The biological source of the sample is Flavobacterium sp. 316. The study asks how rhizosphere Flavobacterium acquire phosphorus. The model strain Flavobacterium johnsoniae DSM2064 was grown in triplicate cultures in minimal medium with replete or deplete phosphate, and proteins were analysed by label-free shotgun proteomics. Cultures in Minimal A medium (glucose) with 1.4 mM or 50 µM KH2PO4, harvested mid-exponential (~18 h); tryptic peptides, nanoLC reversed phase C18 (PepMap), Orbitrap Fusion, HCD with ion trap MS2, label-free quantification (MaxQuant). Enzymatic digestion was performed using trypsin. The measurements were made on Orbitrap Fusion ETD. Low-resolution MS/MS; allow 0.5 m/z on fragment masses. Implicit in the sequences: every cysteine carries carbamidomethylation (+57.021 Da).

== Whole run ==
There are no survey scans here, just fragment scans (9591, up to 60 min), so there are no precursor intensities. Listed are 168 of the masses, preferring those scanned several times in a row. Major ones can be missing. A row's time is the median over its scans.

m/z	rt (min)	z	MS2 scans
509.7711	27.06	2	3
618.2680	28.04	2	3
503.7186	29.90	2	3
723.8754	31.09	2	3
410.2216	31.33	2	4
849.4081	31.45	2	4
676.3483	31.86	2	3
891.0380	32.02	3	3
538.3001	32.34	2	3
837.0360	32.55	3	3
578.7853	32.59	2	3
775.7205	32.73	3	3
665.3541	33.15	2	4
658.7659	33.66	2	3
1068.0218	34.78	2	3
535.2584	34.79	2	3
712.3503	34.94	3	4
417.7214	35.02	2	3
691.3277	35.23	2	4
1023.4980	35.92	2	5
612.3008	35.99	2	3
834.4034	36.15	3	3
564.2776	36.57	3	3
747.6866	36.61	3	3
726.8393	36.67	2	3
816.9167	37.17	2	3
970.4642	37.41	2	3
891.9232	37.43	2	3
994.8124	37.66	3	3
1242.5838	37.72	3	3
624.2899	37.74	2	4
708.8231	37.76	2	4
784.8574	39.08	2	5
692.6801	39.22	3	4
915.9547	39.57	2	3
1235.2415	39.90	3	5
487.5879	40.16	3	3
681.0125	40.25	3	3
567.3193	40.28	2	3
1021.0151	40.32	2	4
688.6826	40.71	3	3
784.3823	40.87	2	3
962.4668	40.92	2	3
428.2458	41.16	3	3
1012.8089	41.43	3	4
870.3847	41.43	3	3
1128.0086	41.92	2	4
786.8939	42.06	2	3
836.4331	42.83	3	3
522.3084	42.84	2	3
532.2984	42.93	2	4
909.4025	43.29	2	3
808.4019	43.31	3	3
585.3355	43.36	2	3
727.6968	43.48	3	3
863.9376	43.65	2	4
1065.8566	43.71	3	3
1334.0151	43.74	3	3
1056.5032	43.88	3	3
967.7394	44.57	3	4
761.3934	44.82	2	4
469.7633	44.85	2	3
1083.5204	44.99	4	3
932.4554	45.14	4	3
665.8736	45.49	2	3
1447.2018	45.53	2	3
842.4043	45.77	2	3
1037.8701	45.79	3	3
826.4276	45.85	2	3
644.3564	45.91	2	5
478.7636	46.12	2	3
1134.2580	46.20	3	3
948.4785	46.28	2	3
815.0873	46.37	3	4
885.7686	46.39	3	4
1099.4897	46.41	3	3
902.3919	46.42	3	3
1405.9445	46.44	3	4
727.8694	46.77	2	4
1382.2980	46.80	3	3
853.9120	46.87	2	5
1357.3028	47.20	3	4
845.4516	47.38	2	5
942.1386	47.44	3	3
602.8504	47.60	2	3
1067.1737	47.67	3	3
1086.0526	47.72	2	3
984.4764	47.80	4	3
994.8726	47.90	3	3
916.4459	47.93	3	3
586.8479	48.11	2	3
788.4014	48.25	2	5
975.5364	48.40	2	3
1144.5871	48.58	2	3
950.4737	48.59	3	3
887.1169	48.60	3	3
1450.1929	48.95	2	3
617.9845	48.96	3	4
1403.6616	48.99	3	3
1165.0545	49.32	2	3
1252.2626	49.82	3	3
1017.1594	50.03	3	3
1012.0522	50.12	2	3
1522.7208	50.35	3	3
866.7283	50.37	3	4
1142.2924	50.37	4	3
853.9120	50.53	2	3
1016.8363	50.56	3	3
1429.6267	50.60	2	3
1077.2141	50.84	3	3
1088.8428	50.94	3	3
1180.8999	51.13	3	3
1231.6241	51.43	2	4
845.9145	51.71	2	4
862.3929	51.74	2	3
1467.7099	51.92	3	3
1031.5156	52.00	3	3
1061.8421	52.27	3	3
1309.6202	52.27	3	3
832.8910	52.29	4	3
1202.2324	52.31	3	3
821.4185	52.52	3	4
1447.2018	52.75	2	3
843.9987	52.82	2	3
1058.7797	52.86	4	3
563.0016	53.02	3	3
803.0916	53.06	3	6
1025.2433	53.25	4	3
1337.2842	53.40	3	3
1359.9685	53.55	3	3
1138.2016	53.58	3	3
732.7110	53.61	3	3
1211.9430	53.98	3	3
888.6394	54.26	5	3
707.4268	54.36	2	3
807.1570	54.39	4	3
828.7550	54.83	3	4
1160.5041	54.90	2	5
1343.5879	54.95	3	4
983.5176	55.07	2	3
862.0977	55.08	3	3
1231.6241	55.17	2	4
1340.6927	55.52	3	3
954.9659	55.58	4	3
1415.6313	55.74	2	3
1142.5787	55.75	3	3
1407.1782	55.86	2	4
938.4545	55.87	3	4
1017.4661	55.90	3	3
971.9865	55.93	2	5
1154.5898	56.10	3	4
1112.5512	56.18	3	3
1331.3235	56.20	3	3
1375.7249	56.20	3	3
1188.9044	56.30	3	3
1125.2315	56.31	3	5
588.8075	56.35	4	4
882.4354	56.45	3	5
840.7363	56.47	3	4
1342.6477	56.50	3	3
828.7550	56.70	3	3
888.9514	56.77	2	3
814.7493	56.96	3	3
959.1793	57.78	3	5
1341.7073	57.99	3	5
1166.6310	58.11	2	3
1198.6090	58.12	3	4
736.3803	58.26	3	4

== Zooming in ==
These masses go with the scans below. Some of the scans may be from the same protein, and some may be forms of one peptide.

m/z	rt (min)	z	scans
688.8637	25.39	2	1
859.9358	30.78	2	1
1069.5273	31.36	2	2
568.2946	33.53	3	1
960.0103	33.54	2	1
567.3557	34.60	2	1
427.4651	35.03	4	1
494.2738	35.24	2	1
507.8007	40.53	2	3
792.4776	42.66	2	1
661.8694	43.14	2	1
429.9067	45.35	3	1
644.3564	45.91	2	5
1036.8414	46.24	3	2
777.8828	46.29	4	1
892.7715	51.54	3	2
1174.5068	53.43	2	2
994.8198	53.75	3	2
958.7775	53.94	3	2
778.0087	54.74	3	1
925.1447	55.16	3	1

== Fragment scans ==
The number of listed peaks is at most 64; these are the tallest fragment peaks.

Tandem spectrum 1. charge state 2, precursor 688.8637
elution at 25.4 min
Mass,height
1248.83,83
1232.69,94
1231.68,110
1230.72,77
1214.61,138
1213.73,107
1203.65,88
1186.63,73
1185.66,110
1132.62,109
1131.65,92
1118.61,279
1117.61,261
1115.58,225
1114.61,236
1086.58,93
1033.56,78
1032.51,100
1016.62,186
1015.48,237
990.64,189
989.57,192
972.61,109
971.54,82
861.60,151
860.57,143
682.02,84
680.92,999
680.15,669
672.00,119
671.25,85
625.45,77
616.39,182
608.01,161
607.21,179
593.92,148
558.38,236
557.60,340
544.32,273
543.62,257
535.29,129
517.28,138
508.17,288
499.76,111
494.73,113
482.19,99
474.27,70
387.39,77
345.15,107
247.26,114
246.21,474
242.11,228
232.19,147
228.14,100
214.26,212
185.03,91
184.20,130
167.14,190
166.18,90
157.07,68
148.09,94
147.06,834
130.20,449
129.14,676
Ions assigned: 147.06 y1 +K, 246.21 y2 +V, 345.15 y3 +V, 474.27 y4 +E, 860.57 y7 +TRE, 989.57 y8 +E, 1117.61 y9 +K, 1248.83 y10 +M, 517.28 b4, 1032.51 b8, 1131.65 b9 +V, 129.14 y1-18, 228.14 y2-18, 971.54 y8-18, 1231.68 y10-17, 242.11 b2-18, 1015.48 b8-17, 1114.61 b9-17, 1213.73 b10-17, 232.19 a2, 680.15 prec-18^2+, 1016.62 b8-17 isotope, 1033.56 b8 isotope, 1232.69 y10-17 isotope
Likeliest peptide: QMKETREEVVK, 0.99
From: Aldehyde dehydrogenase (NU08_0214, A0A444W4F7, Flavobacterium anhuiense)

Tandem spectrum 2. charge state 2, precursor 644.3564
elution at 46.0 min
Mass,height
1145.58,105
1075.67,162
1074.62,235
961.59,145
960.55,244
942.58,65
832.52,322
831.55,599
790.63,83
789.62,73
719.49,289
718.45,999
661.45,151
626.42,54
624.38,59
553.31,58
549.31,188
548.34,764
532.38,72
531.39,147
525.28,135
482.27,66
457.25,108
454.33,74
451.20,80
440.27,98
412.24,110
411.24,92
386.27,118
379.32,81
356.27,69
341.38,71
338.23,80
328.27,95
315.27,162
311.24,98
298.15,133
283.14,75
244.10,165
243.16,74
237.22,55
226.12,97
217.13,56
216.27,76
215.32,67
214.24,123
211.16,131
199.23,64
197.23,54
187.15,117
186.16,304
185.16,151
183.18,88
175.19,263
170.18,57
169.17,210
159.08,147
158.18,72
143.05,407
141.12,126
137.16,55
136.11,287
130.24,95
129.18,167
Ions assigned: 175.19 y1 +R, 338.23 y2 +Y, 451.20 y3 +L, 548.34 y4 +P, 661.45 y5 +L, 718.45 y6 +G, 831.55 y7 +L, 960.55 y8 +E, 1074.62 y9 +N, 1145.58 y10 +A, 143.05 b2 +AA, 214.24 b3 +A, 328.27 b4 +N, 457.25 b5 +E, 158.18 y1-17, 531.39 y4-17, 942.58 y8-18, 311.24 b4-17, 440.27 b5-17, 553.31 b6-17, 186.16 a3, 136.11 immonium Y, 549.31 y4 isotope, 719.49 y6 isotope, 832.52 y7 isotope, 961.59 y8 isotope, 1075.67 y9 isotope
Likeliest peptide: AAANELGLPLYR, 0.99
From: Enolase (eno, A0A1G5J9T9, Flavobacterium anhuiense)

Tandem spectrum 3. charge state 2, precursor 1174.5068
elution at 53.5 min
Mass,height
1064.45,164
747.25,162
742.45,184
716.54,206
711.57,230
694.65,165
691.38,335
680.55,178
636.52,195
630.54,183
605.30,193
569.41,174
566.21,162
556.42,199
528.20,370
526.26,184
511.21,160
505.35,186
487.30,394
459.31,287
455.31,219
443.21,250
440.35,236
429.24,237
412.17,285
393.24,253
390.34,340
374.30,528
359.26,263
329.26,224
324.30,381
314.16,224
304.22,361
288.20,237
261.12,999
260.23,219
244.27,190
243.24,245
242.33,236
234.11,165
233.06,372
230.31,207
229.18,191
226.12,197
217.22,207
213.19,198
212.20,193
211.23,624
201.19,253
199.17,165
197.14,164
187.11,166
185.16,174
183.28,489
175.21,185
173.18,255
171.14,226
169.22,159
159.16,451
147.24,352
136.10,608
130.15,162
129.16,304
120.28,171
Ions assigned: 147.24 y1 +K, 390.34 y3 +GW, 505.35 y4 +D, 691.38 y5 +W, 261.12 b2 +YP, 374.30 b3 +I, 487.30 b4 +I, 129.16 y1-18, 243.24 b2-18, 556.42 b5-18, 233.06 a2, 459.31 a4, 159.16 immonium W
Likeliest peptide: YPIISIEDGM[Oxidation]YEDDWDGWK, 0.90
From: Enolase (eno, A0A1G5J9T9, Flavobacterium anhuiense)

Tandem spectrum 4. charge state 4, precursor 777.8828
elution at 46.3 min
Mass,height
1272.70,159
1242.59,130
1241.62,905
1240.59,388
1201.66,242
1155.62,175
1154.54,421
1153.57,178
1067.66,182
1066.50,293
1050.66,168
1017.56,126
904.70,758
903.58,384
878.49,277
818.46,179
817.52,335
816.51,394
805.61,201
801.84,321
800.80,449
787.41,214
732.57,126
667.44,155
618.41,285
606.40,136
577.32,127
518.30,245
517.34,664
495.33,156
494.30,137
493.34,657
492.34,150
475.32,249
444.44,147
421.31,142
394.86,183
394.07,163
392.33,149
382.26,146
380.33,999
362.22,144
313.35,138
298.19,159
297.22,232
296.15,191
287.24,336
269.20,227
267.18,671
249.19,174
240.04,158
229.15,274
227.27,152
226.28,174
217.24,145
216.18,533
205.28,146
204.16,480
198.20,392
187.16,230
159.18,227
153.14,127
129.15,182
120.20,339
Ions assigned: 204.16 y2 +GK, 517.34 y5 +PTD, 618.41 y6 +T, 878.49 y8 +FI, 1201.66 y11 +DAH, 1272.70 y12 +A, 800.80 y15^2+ +PMV, 267.18 b2 +EH, 380.33 b3 +I, 493.34 b4 +I, 805.61 b7 +PQS, 904.70 b8 +V, 129.15 y1-18, 187.16 y2-17, 249.19 b2-18, 362.22 b3-18, 475.32 b4-18, 120.20 immonium F, 494.30 b4 isotope, 518.30 y5 isotope
Likeliest peptide: EHIIPQSVFNEQSPMVADAHFITPTDGK, 0.90
From: a variant or close relative of Endonuclease I (BWK62_11260, A0A246G8Y2, Flavobacterium columnare)

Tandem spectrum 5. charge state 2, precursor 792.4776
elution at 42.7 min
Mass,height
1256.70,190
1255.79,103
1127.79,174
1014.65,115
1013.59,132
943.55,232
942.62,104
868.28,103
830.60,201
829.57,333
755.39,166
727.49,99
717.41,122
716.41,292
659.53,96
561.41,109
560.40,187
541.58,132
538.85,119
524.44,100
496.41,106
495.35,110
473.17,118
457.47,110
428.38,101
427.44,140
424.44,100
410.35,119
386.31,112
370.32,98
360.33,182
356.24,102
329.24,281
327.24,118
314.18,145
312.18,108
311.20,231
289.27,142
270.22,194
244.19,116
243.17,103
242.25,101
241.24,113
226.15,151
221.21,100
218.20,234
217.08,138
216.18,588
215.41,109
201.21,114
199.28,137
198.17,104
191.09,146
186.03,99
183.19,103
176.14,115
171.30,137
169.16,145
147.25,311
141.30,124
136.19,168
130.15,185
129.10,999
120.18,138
Ions assigned: 147.25 y1 +K, 218.20 y2 +A, 289.27 y3 +A, 360.33 y4 +A, 560.40 y6 +SL, 659.53 y7 +V, 716.41 y8 +G, 829.57 y9 +L, 942.62 y10 +I, 1013.59 y11 +A, 1127.79 y12 +N, 1255.79 y14 +GA, 216.18 b2 +SK, 329.24 b3 +L, 386.31 b4 +G, 457.47 b5 +A, 755.39 b8 +NAI, 129.10 y1-18, 201.21 y2-17, 198.17 b2-18, 311.20 b3-18, 727.49 a8, 717.41 y8 isotope, 830.60 y9 isotope
Likeliest peptide: SKLGANAILGVSLAAAK, 0.99
From: Enolase (eno, A0A1G5J9T9, Flavobacterium anhuiense)

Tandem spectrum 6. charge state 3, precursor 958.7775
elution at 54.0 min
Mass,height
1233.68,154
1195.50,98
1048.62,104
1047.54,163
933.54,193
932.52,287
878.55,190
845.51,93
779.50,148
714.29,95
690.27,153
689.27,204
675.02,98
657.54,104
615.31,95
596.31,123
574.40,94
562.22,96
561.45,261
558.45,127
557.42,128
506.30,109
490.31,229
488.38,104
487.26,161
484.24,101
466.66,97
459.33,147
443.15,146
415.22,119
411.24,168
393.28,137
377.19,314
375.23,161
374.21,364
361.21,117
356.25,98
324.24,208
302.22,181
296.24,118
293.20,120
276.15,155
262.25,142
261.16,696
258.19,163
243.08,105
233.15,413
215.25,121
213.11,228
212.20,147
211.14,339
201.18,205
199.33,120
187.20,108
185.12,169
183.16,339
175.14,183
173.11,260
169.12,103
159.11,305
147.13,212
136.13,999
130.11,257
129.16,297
Compared with scan 3, this peptide measures about 526.31 Da heavier. Recurring here: that scan's b2, b3, b4 and y1.
Ions assigned: 147.13 y1 +K, 276.15 y2 +E, 377.19 y3 +T, 490.31 y4 +L, 561.45 y5 +A, 932.52 y8 +GWK, 1047.54 y9 +D, 1233.68 y10 +W, 675.02 y11^2+ +D, 878.55 y14^2+ +YED, 261.16 b2 +YP, 374.21 b3 +I, 487.26 b4 +I, 574.40 b5 +S, 129.16 y1-18, 258.19 y2-18, 243.08 b2-18, 356.25 b3-18, 233.15 a2, 459.33 a4, 136.13 immonium Y, 159.11 immonium W, 933.54 y8 isotope, 1048.62 y9 isotope
Likeliest peptide: YPIISIEDGMYEDDWDGWKALTEK, 0.99
From: Enolase (eno, A0A1G5J9T9, Flavobacterium anhuiense)

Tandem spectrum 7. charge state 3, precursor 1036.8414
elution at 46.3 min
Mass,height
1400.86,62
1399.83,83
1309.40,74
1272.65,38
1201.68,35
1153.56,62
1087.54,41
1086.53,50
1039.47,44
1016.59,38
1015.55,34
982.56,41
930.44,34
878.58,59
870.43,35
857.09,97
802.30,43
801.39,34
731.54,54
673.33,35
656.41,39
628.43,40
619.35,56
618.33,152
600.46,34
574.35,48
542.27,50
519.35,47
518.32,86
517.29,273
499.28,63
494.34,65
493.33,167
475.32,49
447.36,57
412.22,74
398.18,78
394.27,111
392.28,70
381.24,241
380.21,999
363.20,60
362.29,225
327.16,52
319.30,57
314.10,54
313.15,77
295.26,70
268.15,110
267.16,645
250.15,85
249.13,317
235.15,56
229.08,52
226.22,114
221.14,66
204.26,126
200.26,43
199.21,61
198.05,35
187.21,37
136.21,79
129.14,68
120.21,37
Same neutral mass as scan 4, at another charge and at about the same time. The peaks in common include scan 4's b3, b4, y2, y5, y6, y8, y11 and y12.
Ions assigned: 204.26 y2 +GK, 319.30 y3 +D, 517.29 y5 +PT, 618.33 y6 +T, 731.54 y7 +I, 878.58 y8 +F, 1015.55 y9 +H, 1086.53 y10 +A, 1201.68 y11 +D, 1272.65 y12 +A, 267.16 b2 +EH, 380.21 b3 +I, 493.33 b4 +I, 129.14 y1-18, 187.21 y2-17, 499.28 y5-18, 249.13 b2-18, 362.29 b3-18, 475.32 b4-18, 394.27 b7-18^2+, 120.21 immonium F, 363.20 b3-18 isotope, 381.24 b3 isotope, 494.34 b4 isotope, 518.32 y5 isotope, 619.35 y6 isotope, 1087.54 y10 isotope
Likeliest peptide: EHIIPQSVFNEQSPMVADAHFITPTDGK, 0.99
From: a variant or close relative of Endonuclease I (BWK62_11260, A0A246G8Y2, Flavobacterium columnare)

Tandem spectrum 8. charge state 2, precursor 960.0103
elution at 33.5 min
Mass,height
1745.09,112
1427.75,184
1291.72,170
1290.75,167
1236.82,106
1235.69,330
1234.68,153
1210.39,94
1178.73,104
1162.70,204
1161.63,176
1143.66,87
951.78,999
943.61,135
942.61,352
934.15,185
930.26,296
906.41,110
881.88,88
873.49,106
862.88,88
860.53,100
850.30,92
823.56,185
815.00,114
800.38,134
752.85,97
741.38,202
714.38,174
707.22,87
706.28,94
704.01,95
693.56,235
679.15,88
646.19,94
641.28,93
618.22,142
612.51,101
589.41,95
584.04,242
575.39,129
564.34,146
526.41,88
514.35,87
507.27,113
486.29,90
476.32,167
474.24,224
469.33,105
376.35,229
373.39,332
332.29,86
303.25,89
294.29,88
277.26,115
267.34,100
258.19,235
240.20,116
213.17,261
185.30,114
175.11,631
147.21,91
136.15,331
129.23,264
Ions assigned: 175.11 y1 +R, 303.25 y2 +K, 564.34 y4 +FN, 1178.73 y9, 213.17 b2 +VL, 376.35 b3 +Y, 741.38 b6 +VHE, 1161.63 y9-17, 1427.75 y11-17, 185.30 a2, 136.15 immonium Y
Likeliest peptide: VLYVHESIREEFNKR, 0.99
From: Aldehyde dehydrogenase (NU08_0214, A0A444W4F7, Flavobacterium anhuiense)

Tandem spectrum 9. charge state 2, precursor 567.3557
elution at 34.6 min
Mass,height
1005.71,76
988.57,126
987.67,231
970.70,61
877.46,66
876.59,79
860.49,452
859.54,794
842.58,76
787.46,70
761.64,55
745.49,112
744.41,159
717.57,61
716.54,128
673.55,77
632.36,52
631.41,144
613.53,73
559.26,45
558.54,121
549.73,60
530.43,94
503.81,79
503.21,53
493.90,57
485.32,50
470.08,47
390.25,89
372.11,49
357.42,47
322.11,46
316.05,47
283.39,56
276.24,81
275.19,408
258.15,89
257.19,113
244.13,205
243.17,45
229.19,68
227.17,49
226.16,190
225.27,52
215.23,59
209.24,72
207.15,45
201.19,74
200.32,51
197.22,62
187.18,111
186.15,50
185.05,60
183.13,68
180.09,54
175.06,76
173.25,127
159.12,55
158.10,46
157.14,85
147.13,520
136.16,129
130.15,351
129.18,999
Ions assigned: nothing assigned
Likeliest peptide: unassigned

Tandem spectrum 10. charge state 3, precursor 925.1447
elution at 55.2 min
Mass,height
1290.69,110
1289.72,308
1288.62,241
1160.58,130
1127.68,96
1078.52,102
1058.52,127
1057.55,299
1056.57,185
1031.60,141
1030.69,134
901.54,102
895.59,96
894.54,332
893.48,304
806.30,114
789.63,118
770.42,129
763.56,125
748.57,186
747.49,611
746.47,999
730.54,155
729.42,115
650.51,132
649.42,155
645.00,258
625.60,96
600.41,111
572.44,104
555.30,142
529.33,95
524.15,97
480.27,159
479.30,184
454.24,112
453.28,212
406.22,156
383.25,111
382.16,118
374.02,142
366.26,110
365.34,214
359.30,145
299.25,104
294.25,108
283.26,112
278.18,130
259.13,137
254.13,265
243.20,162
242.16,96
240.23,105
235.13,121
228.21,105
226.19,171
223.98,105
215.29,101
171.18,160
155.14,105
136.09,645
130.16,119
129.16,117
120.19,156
Ions assigned: 294.25 y2 +FK, 365.34 y3 +A, 479.30 y4 +N, 240.23 y4^2+, 649.42 y6 +GL, 746.47 y7 +P, 893.48 y8 +F, 1056.57 y9 +Y, 1127.68 y10 +A, 278.18 b2 +YN, 406.22 b3 +Q, 901.54 b7, 1030.69 b8 +E, 1288.62 b10 +EE, 645.00 b10^2+, 129.16 y1-18, 130.16 y1-17, 729.42 y7-17, 770.42 b6-18, 120.19 immonium F, 136.09 immonium Y, 747.49 y7 isotope
Likeliest peptide: YNQLLRIEEELGSTAYFPGLNAFK, 0.99
From: Enolase (eno, A0A1G5J9T9, Flavobacterium anhuiense)

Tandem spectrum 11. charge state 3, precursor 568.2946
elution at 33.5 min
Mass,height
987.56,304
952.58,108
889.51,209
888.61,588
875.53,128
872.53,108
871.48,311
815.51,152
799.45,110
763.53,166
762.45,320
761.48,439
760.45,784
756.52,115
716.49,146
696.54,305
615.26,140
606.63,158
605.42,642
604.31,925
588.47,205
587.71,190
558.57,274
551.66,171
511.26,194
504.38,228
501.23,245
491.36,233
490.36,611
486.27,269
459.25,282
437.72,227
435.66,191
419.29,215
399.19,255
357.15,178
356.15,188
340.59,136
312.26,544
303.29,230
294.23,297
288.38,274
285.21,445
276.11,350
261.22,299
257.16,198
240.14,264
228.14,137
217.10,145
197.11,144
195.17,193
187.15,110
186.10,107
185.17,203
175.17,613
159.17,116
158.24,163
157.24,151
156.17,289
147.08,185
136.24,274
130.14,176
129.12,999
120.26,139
Ions assigned: 288.38 y2 +IR, 419.29 y3 +M, 490.36 y4 +A, 604.31 y5 +N, 760.45 y7 +GV, 888.61 y8 +Q, 987.56 y9 +V, 558.57 y10^2+ +K, 696.54 y12^2+ +FE, 312.26 b3 +SSH, 459.25 b4 +F, 716.49 b6 +EK, 815.51 b7 +V, 147.08 a2, 175.17 y1 or b2, 120.26 immonium F, 491.36 y4 isotope, 761.48 y7 isotope, 889.51 y8 isotope
Likeliest peptide: SSHFEKVQGVNAMIR, 0.99
From: Aldehyde dehydrogenase (NU08_0214, A0A444W4F7, Flavobacterium anhuiense)

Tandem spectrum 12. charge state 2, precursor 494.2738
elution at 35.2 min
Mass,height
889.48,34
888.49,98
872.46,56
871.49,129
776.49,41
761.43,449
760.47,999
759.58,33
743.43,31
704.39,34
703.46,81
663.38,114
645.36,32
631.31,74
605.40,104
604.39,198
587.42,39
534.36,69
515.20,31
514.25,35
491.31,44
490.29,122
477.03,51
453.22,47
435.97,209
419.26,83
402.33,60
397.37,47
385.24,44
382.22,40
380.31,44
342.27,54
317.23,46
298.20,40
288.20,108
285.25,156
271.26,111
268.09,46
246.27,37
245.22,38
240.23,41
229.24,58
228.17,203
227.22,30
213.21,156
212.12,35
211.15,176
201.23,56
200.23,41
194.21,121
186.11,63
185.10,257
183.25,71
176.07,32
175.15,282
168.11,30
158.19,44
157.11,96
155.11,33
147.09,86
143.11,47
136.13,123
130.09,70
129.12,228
Relative to scan 11, this peptide measures about 715.33 Da lighter. Shared peaks include that scan's y2, y3, y4, y5, y7 and y8.
Ions assigned: 175.15 y1 +R, 288.20 y2 +I, 419.26 y3 +M, 490.29 y4 +A, 604.39 y5 +N, 703.46 y6 +V, 760.47 y7 +G, 888.49 y8 +Q, 228.17 b2 +VQ, 285.25 b3 +G, 157.11 y1-18, 271.26 y2-17, 402.33 y3-17, 587.42 y5-17, 743.43 y7-17, 871.49 y8-17, 211.15 b2-17, 268.09 b3-17, 200.23 a2, 491.31 y4 isotope, 605.40 y5 isotope, 704.39 y6 isotope, 761.43 y7 isotope, 872.46 y8-17 isotope, 889.48 y8 isotope
Likeliest peptide: VQGVNAMIR, 0.99
From: Aldehyde dehydrogenase (NU08_0214, A0A444W4F7, Flavobacterium anhuiense)

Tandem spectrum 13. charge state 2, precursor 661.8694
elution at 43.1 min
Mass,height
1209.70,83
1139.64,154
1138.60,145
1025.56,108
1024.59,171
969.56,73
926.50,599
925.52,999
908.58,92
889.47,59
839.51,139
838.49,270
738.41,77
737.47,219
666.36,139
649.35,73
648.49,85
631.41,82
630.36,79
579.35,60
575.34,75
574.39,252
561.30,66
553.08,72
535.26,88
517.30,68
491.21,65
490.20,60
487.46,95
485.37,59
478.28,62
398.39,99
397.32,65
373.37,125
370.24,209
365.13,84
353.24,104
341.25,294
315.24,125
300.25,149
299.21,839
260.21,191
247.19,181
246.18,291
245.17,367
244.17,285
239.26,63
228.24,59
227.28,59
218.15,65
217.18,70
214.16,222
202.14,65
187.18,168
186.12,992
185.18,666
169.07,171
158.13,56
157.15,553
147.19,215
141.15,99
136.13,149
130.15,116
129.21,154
Ions assigned: nothing assigned
Likeliest peptide: no reliable match

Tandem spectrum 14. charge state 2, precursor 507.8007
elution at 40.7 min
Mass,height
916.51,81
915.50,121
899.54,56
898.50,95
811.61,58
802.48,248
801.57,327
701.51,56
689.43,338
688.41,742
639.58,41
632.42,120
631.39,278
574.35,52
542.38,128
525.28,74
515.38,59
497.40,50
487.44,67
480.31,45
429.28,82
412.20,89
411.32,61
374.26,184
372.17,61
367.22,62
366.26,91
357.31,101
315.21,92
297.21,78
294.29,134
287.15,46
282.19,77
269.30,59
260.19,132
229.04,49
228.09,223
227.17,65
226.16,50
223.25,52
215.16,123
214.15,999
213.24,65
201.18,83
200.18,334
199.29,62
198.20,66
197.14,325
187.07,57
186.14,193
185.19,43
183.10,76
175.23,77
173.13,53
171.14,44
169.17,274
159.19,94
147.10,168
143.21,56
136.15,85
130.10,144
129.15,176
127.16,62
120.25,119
Ions assigned: nothing assigned
Likeliest peptide: no confident match

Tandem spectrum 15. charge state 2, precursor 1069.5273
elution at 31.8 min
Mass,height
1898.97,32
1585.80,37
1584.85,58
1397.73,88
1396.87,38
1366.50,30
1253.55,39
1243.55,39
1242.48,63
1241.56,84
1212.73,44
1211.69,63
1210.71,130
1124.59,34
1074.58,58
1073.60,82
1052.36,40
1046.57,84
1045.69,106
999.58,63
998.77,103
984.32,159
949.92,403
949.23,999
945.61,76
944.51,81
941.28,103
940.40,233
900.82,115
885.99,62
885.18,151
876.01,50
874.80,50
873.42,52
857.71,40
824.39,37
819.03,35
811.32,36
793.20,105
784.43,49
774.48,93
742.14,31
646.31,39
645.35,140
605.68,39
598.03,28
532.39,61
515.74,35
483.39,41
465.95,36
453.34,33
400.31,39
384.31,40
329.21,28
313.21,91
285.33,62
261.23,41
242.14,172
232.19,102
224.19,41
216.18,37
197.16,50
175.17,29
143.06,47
Ions assigned: 261.23 y3 +GGK, 532.39 y5 +RD, 645.35 y6 +L, 774.48 y7 +E, 873.42 y8 +V, 944.51 y9 +A, 1073.60 y10 +E, 1210.71 y11 +H, 1584.85 y15, 793.20 y15^2+, 900.82 y18^2+ +SGA, 949.23 y19^2+ +P, 998.77 y20^2+ +V, 143.06 b2 +AA, 242.14 b3 +V, 483.39 b6 +PSG, 224.19 b3-18, 646.31 y6 isotope, 1074.58 y10 isotope, 1211.69 y11 isotope, 1585.80 y15 isotope
Likeliest peptide: AAVPSGASTGEHEAVELRDGGK, 0.99
From: Enolase (eno, A0A1G5J9T9, Flavobacterium anhuiense)

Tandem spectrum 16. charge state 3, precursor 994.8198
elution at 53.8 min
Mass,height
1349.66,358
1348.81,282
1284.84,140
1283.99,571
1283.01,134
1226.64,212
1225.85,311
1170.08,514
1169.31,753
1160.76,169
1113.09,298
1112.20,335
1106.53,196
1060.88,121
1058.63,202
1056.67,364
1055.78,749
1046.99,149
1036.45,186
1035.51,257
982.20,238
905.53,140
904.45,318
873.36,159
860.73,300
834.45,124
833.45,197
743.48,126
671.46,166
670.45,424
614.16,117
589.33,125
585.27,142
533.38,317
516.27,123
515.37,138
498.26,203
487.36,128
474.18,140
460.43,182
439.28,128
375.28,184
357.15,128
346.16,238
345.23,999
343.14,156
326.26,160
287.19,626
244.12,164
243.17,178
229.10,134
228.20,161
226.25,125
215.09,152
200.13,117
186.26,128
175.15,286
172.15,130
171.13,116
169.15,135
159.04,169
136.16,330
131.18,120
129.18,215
Ions assigned: 287.19 y5^2+, 1055.78 y9, 614.16 y11^2+ +GN, 670.45 y12^2+ +L, 873.36 y16^2+, 1112.20 y20^2+, 1225.85 y22^2+ +DL, 228.20 b2 +LN, 343.14 b3 +D, 129.18 y1-18, 326.26 b3-17, 200.13 a2 or y3^2+, 136.16 immonium Y, 159.04 immonium W, 1056.67 y9 isotope
Likeliest peptide: LNDWDLYSLDTCSGLGNRVVKSSHDK isolated at M+3, 0.95
From: Endonuclease I (BWK62_11260, A0A246G8Y2, Flavobacterium columnare)

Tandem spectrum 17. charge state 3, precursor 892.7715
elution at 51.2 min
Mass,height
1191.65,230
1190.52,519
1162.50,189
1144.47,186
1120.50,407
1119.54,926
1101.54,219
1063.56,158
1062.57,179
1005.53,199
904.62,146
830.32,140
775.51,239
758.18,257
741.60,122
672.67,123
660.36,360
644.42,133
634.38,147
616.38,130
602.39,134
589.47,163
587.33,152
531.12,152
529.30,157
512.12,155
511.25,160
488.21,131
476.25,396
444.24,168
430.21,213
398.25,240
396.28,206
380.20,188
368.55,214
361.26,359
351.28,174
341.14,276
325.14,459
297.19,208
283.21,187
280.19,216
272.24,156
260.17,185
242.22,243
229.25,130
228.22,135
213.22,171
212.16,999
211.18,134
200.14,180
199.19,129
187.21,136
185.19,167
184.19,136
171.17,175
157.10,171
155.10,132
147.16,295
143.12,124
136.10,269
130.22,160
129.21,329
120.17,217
Ions assigned: 147.16 y1 +K, 260.17 y2 +I, 361.26 y3 +T, 476.25 y4 +D, 589.47 y5 +L, 660.36 y6 +A, 775.51 y7 +D, 1005.53 y9 +TE, 1062.57 y10 +G, 1119.54 y11 +G, 1190.52 y12 +A, 758.18 y15^2+ +PNL, 171.17 b2 +GL, 430.21 b5 +STA, 529.30 b6 +V, 830.32 b9 +GDE, 1162.50 b13, 242.22 y2-18, 341.14 b4-18, 511.25 b6-18, 1144.47 b13-18, 143.12 a2, 120.17 immonium F, 1120.50 y11 isotope, 1191.65 y12 isotope
Likeliest peptide: GLSTAVGDEGGFAPNLAGGTEDALDTIK, 0.99
From: Enolase (eno, A0A1G5J9T9, Flavobacterium anhuiense)

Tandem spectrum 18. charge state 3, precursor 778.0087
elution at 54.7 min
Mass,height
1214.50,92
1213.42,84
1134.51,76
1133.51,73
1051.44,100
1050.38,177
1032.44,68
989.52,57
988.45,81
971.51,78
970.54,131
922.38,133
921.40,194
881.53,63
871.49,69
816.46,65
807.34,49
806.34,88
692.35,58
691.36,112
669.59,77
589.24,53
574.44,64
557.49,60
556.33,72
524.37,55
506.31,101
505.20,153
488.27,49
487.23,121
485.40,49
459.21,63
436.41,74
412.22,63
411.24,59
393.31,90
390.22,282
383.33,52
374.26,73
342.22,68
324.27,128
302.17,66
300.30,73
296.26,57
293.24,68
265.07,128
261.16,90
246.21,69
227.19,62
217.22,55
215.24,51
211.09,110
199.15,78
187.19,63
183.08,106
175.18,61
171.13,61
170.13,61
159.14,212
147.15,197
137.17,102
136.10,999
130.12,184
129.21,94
Relative to scan 3, the neutral mass is about 15.99 Da lighter. Recurring here: scan 3's b2, b3, y1, y3, y4 and y5.
Ions assigned: 147.15 y1 +K, 390.22 y3 +GW, 505.20 y4 +D, 691.36 y5 +W, 806.34 y6 +D, 921.40 y7 +D, 1050.38 y8 +E, 1213.42 y9 +Y, 261.16 b2 +YP, 374.26 b3 +I, 574.44 b5 +IS, 816.46 b7 +IE, 988.45 b9 +DG, 130.12 y1-17, 1032.44 y8-18, 556.33 b5-18, 487.23 b4 or y4-18, 136.10 immonium Y, 159.14 immonium W, 807.34 y6 isotope, 922.38 y7 isotope, 989.52 b9 isotope, 1051.44 y8 isotope
Likeliest peptide: YPIISIEDGMYEDDWDGWK, 0.99
From: Enolase (eno, A0A1G5J9T9, Flavobacterium anhuiense)

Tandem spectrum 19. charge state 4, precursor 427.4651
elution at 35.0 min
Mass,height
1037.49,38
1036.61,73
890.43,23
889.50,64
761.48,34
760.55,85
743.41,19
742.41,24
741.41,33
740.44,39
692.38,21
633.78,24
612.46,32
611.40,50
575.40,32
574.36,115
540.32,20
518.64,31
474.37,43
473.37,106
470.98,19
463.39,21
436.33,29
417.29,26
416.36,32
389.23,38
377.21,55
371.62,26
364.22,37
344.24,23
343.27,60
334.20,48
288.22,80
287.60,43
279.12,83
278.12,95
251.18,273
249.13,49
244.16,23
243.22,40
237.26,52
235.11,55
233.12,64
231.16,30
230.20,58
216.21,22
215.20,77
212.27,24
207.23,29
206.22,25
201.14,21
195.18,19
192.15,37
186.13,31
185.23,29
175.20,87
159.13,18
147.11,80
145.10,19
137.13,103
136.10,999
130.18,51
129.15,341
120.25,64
Ions assigned: 175.20 y1 +R, 288.22 y2 +I, 416.36 y3 +K, 473.37 y4 +G, 574.36 y5 +T, 760.55 y7 +GE, 889.50 y8 +E, 1036.61 y9 +F, 251.18 a2, 120.25 immonium F, 136.10 immonium Y, 575.40 y5 isotope, 761.48 y7 isotope, 890.43 y8 isotope, 1037.49 y9 isotope
Likeliest peptide: YDYTKFEGETGKIR, 0.99
From: Enolase (eno, A0A1G5J9T9, Flavobacterium anhuiense)

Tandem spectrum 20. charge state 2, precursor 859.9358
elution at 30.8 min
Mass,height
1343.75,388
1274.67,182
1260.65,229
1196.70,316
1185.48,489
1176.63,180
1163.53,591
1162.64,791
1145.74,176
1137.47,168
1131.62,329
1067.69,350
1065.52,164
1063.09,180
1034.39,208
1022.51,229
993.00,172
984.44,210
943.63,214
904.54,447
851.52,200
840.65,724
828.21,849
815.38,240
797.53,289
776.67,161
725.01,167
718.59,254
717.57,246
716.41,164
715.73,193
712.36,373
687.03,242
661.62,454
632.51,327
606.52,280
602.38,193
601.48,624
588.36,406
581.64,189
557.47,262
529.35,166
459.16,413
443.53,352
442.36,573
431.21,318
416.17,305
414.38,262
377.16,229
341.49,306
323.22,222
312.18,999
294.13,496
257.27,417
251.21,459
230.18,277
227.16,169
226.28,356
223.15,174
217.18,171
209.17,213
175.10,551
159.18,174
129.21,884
Against scan 11, the neutral mass is about 16.00 Da heavier. Shared peaks include scan 11's b3, b4, b6 and b7. Shifted by that mass: that scan's y8 to 904.54.
Ions assigned: 904.54 y8, 1131.62 y10 +KV, 1260.65 y11 +E, 312.18 b3 +SSH, 459.16 b4 +F, 588.36 b5 +E, 716.41 b6 +K, 815.38 b7 +V, 943.63 b8 +Q, 294.13 b3-18, 431.21 a4, 175.10 y1 or b2
Likeliest peptide: SSHFEKVQGVNAM[Oxidation]IR, 0.99
From: Aldehyde dehydrogenase (NU08_0214, A0A444W4F7, Flavobacterium anhuiense)

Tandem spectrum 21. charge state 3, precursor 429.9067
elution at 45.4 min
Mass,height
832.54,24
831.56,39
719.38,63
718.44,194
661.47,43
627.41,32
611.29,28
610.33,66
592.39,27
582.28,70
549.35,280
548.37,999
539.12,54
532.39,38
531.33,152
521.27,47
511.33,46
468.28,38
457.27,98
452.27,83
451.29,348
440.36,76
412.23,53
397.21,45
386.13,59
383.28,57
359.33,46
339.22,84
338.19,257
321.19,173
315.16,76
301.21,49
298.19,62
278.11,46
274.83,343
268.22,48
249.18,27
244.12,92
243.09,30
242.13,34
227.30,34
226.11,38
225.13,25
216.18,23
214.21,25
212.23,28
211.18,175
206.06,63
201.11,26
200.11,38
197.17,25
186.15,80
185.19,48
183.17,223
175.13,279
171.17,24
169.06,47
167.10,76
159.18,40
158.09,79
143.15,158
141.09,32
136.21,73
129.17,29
Same neutral mass as scan 2, in a different charge state. Recurring here: scan 2's b5, y1, y2, y3, y4, y5, y6 and y7.
Ions assigned: 175.13 y1 +R, 338.19 y2 +Y, 451.29 y3 +L, 548.37 y4 +P, 274.83 y4^2+, 661.47 y5 +L, 718.44 y6 +G, 831.56 y7 +L, 143.15 b2 +AA, 214.21 b3 +A, 457.27 b5 +NE, 627.41 b7 +LG, 158.09 y1-17, 321.19 y2-17, 531.33 y4-17, 186.15 a3, 452.27 y3 isotope, 532.39 y4-17 isotope, 549.35 y4 isotope, 719.38 y6 isotope, 832.54 y7 isotope
Likeliest peptide: AAANELGLPLYR, 0.99
From: Enolase (eno, A0A1G5J9T9, Flavobacterium anhuiense)

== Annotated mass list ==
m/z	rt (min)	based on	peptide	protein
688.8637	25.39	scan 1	QMKETREEVVK	Aldehyde dehydrogenase (A0A444W4F7)
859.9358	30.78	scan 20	SSHFEKVQGVNAM[Oxidation]IR	Aldehyde dehydrogenase (A0A444W4F7)
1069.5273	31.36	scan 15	AAVPSGASTGEHEAVELRDGGK	eno
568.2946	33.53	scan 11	SSHFEKVQGVNAMIR	Aldehyde dehydrogenase (A0A444W4F7)
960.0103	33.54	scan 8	VLYVHESIREEFNKR	Aldehyde dehydrogenase (A0A444W4F7)
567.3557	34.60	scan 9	unknown	-
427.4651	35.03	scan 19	YDYTKFEGETGKIR	eno
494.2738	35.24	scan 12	VQGVNAMIR	Aldehyde dehydrogenase (A0A444W4F7)
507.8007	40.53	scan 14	unknown	-
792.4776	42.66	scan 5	SKLGANAILGVSLAAAK	eno
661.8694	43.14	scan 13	unknown	-
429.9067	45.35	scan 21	AAANELGLPLYR	eno
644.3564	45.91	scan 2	AAANELGLPLYR	eno
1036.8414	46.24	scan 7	EHIIPQSVFNEQSPMVADAHFITPTDGK	a variant or close relative of Endonuclease I (A0A246G8Y2)
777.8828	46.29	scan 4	EHIIPQSVFNEQSPMVADAHFITPTDGK	a variant or close relative of Endonuclease I (A0A246G8Y2)
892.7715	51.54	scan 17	GLSTAVGDEGGFAPNLAGGTEDALDTIK	eno
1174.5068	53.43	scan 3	YPIISIEDGM[Oxidation]YEDDWDGWK	eno
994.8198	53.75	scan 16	LNDWDLYSLDTCSGLGNRVVKSSHDK isolated at M+3	Endonuclease I (A0A246G8Y2)
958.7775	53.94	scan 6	YPIISIEDGMYEDDWDGWKALTEK	eno
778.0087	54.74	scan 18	YPIISIEDGMYEDDWDGWK	eno
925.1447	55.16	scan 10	YNQLLRIEEELGSTAYFPGLNAFK	eno

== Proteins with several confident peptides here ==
- Scans 1, 8, 11, 12 and 20: 4 peptides of Aldehyde dehydrogenase (NU08_0214, A0A444W4F7, Flavobacterium anhuiense). These scans cover residues 97-107, 145-159 and 310-324 of its 526 residues.
- Scans 2, 3, 5, 6, 10, 15, 17, 18, 19 and 21: 8 peptides of Enolase (eno, A0A1G5J9T9, Flavobacterium anhuiense). These scans cover residues 35-56, 103-131, 196-223, 254-267, 283-306 and 405-428 of its 430 residues.
- Scans 4, 7 and 16: 2 peptides of Endonuclease I (BWK62_11260, A0A246G8Y2, Flavobacterium columnare) or of its close relatives.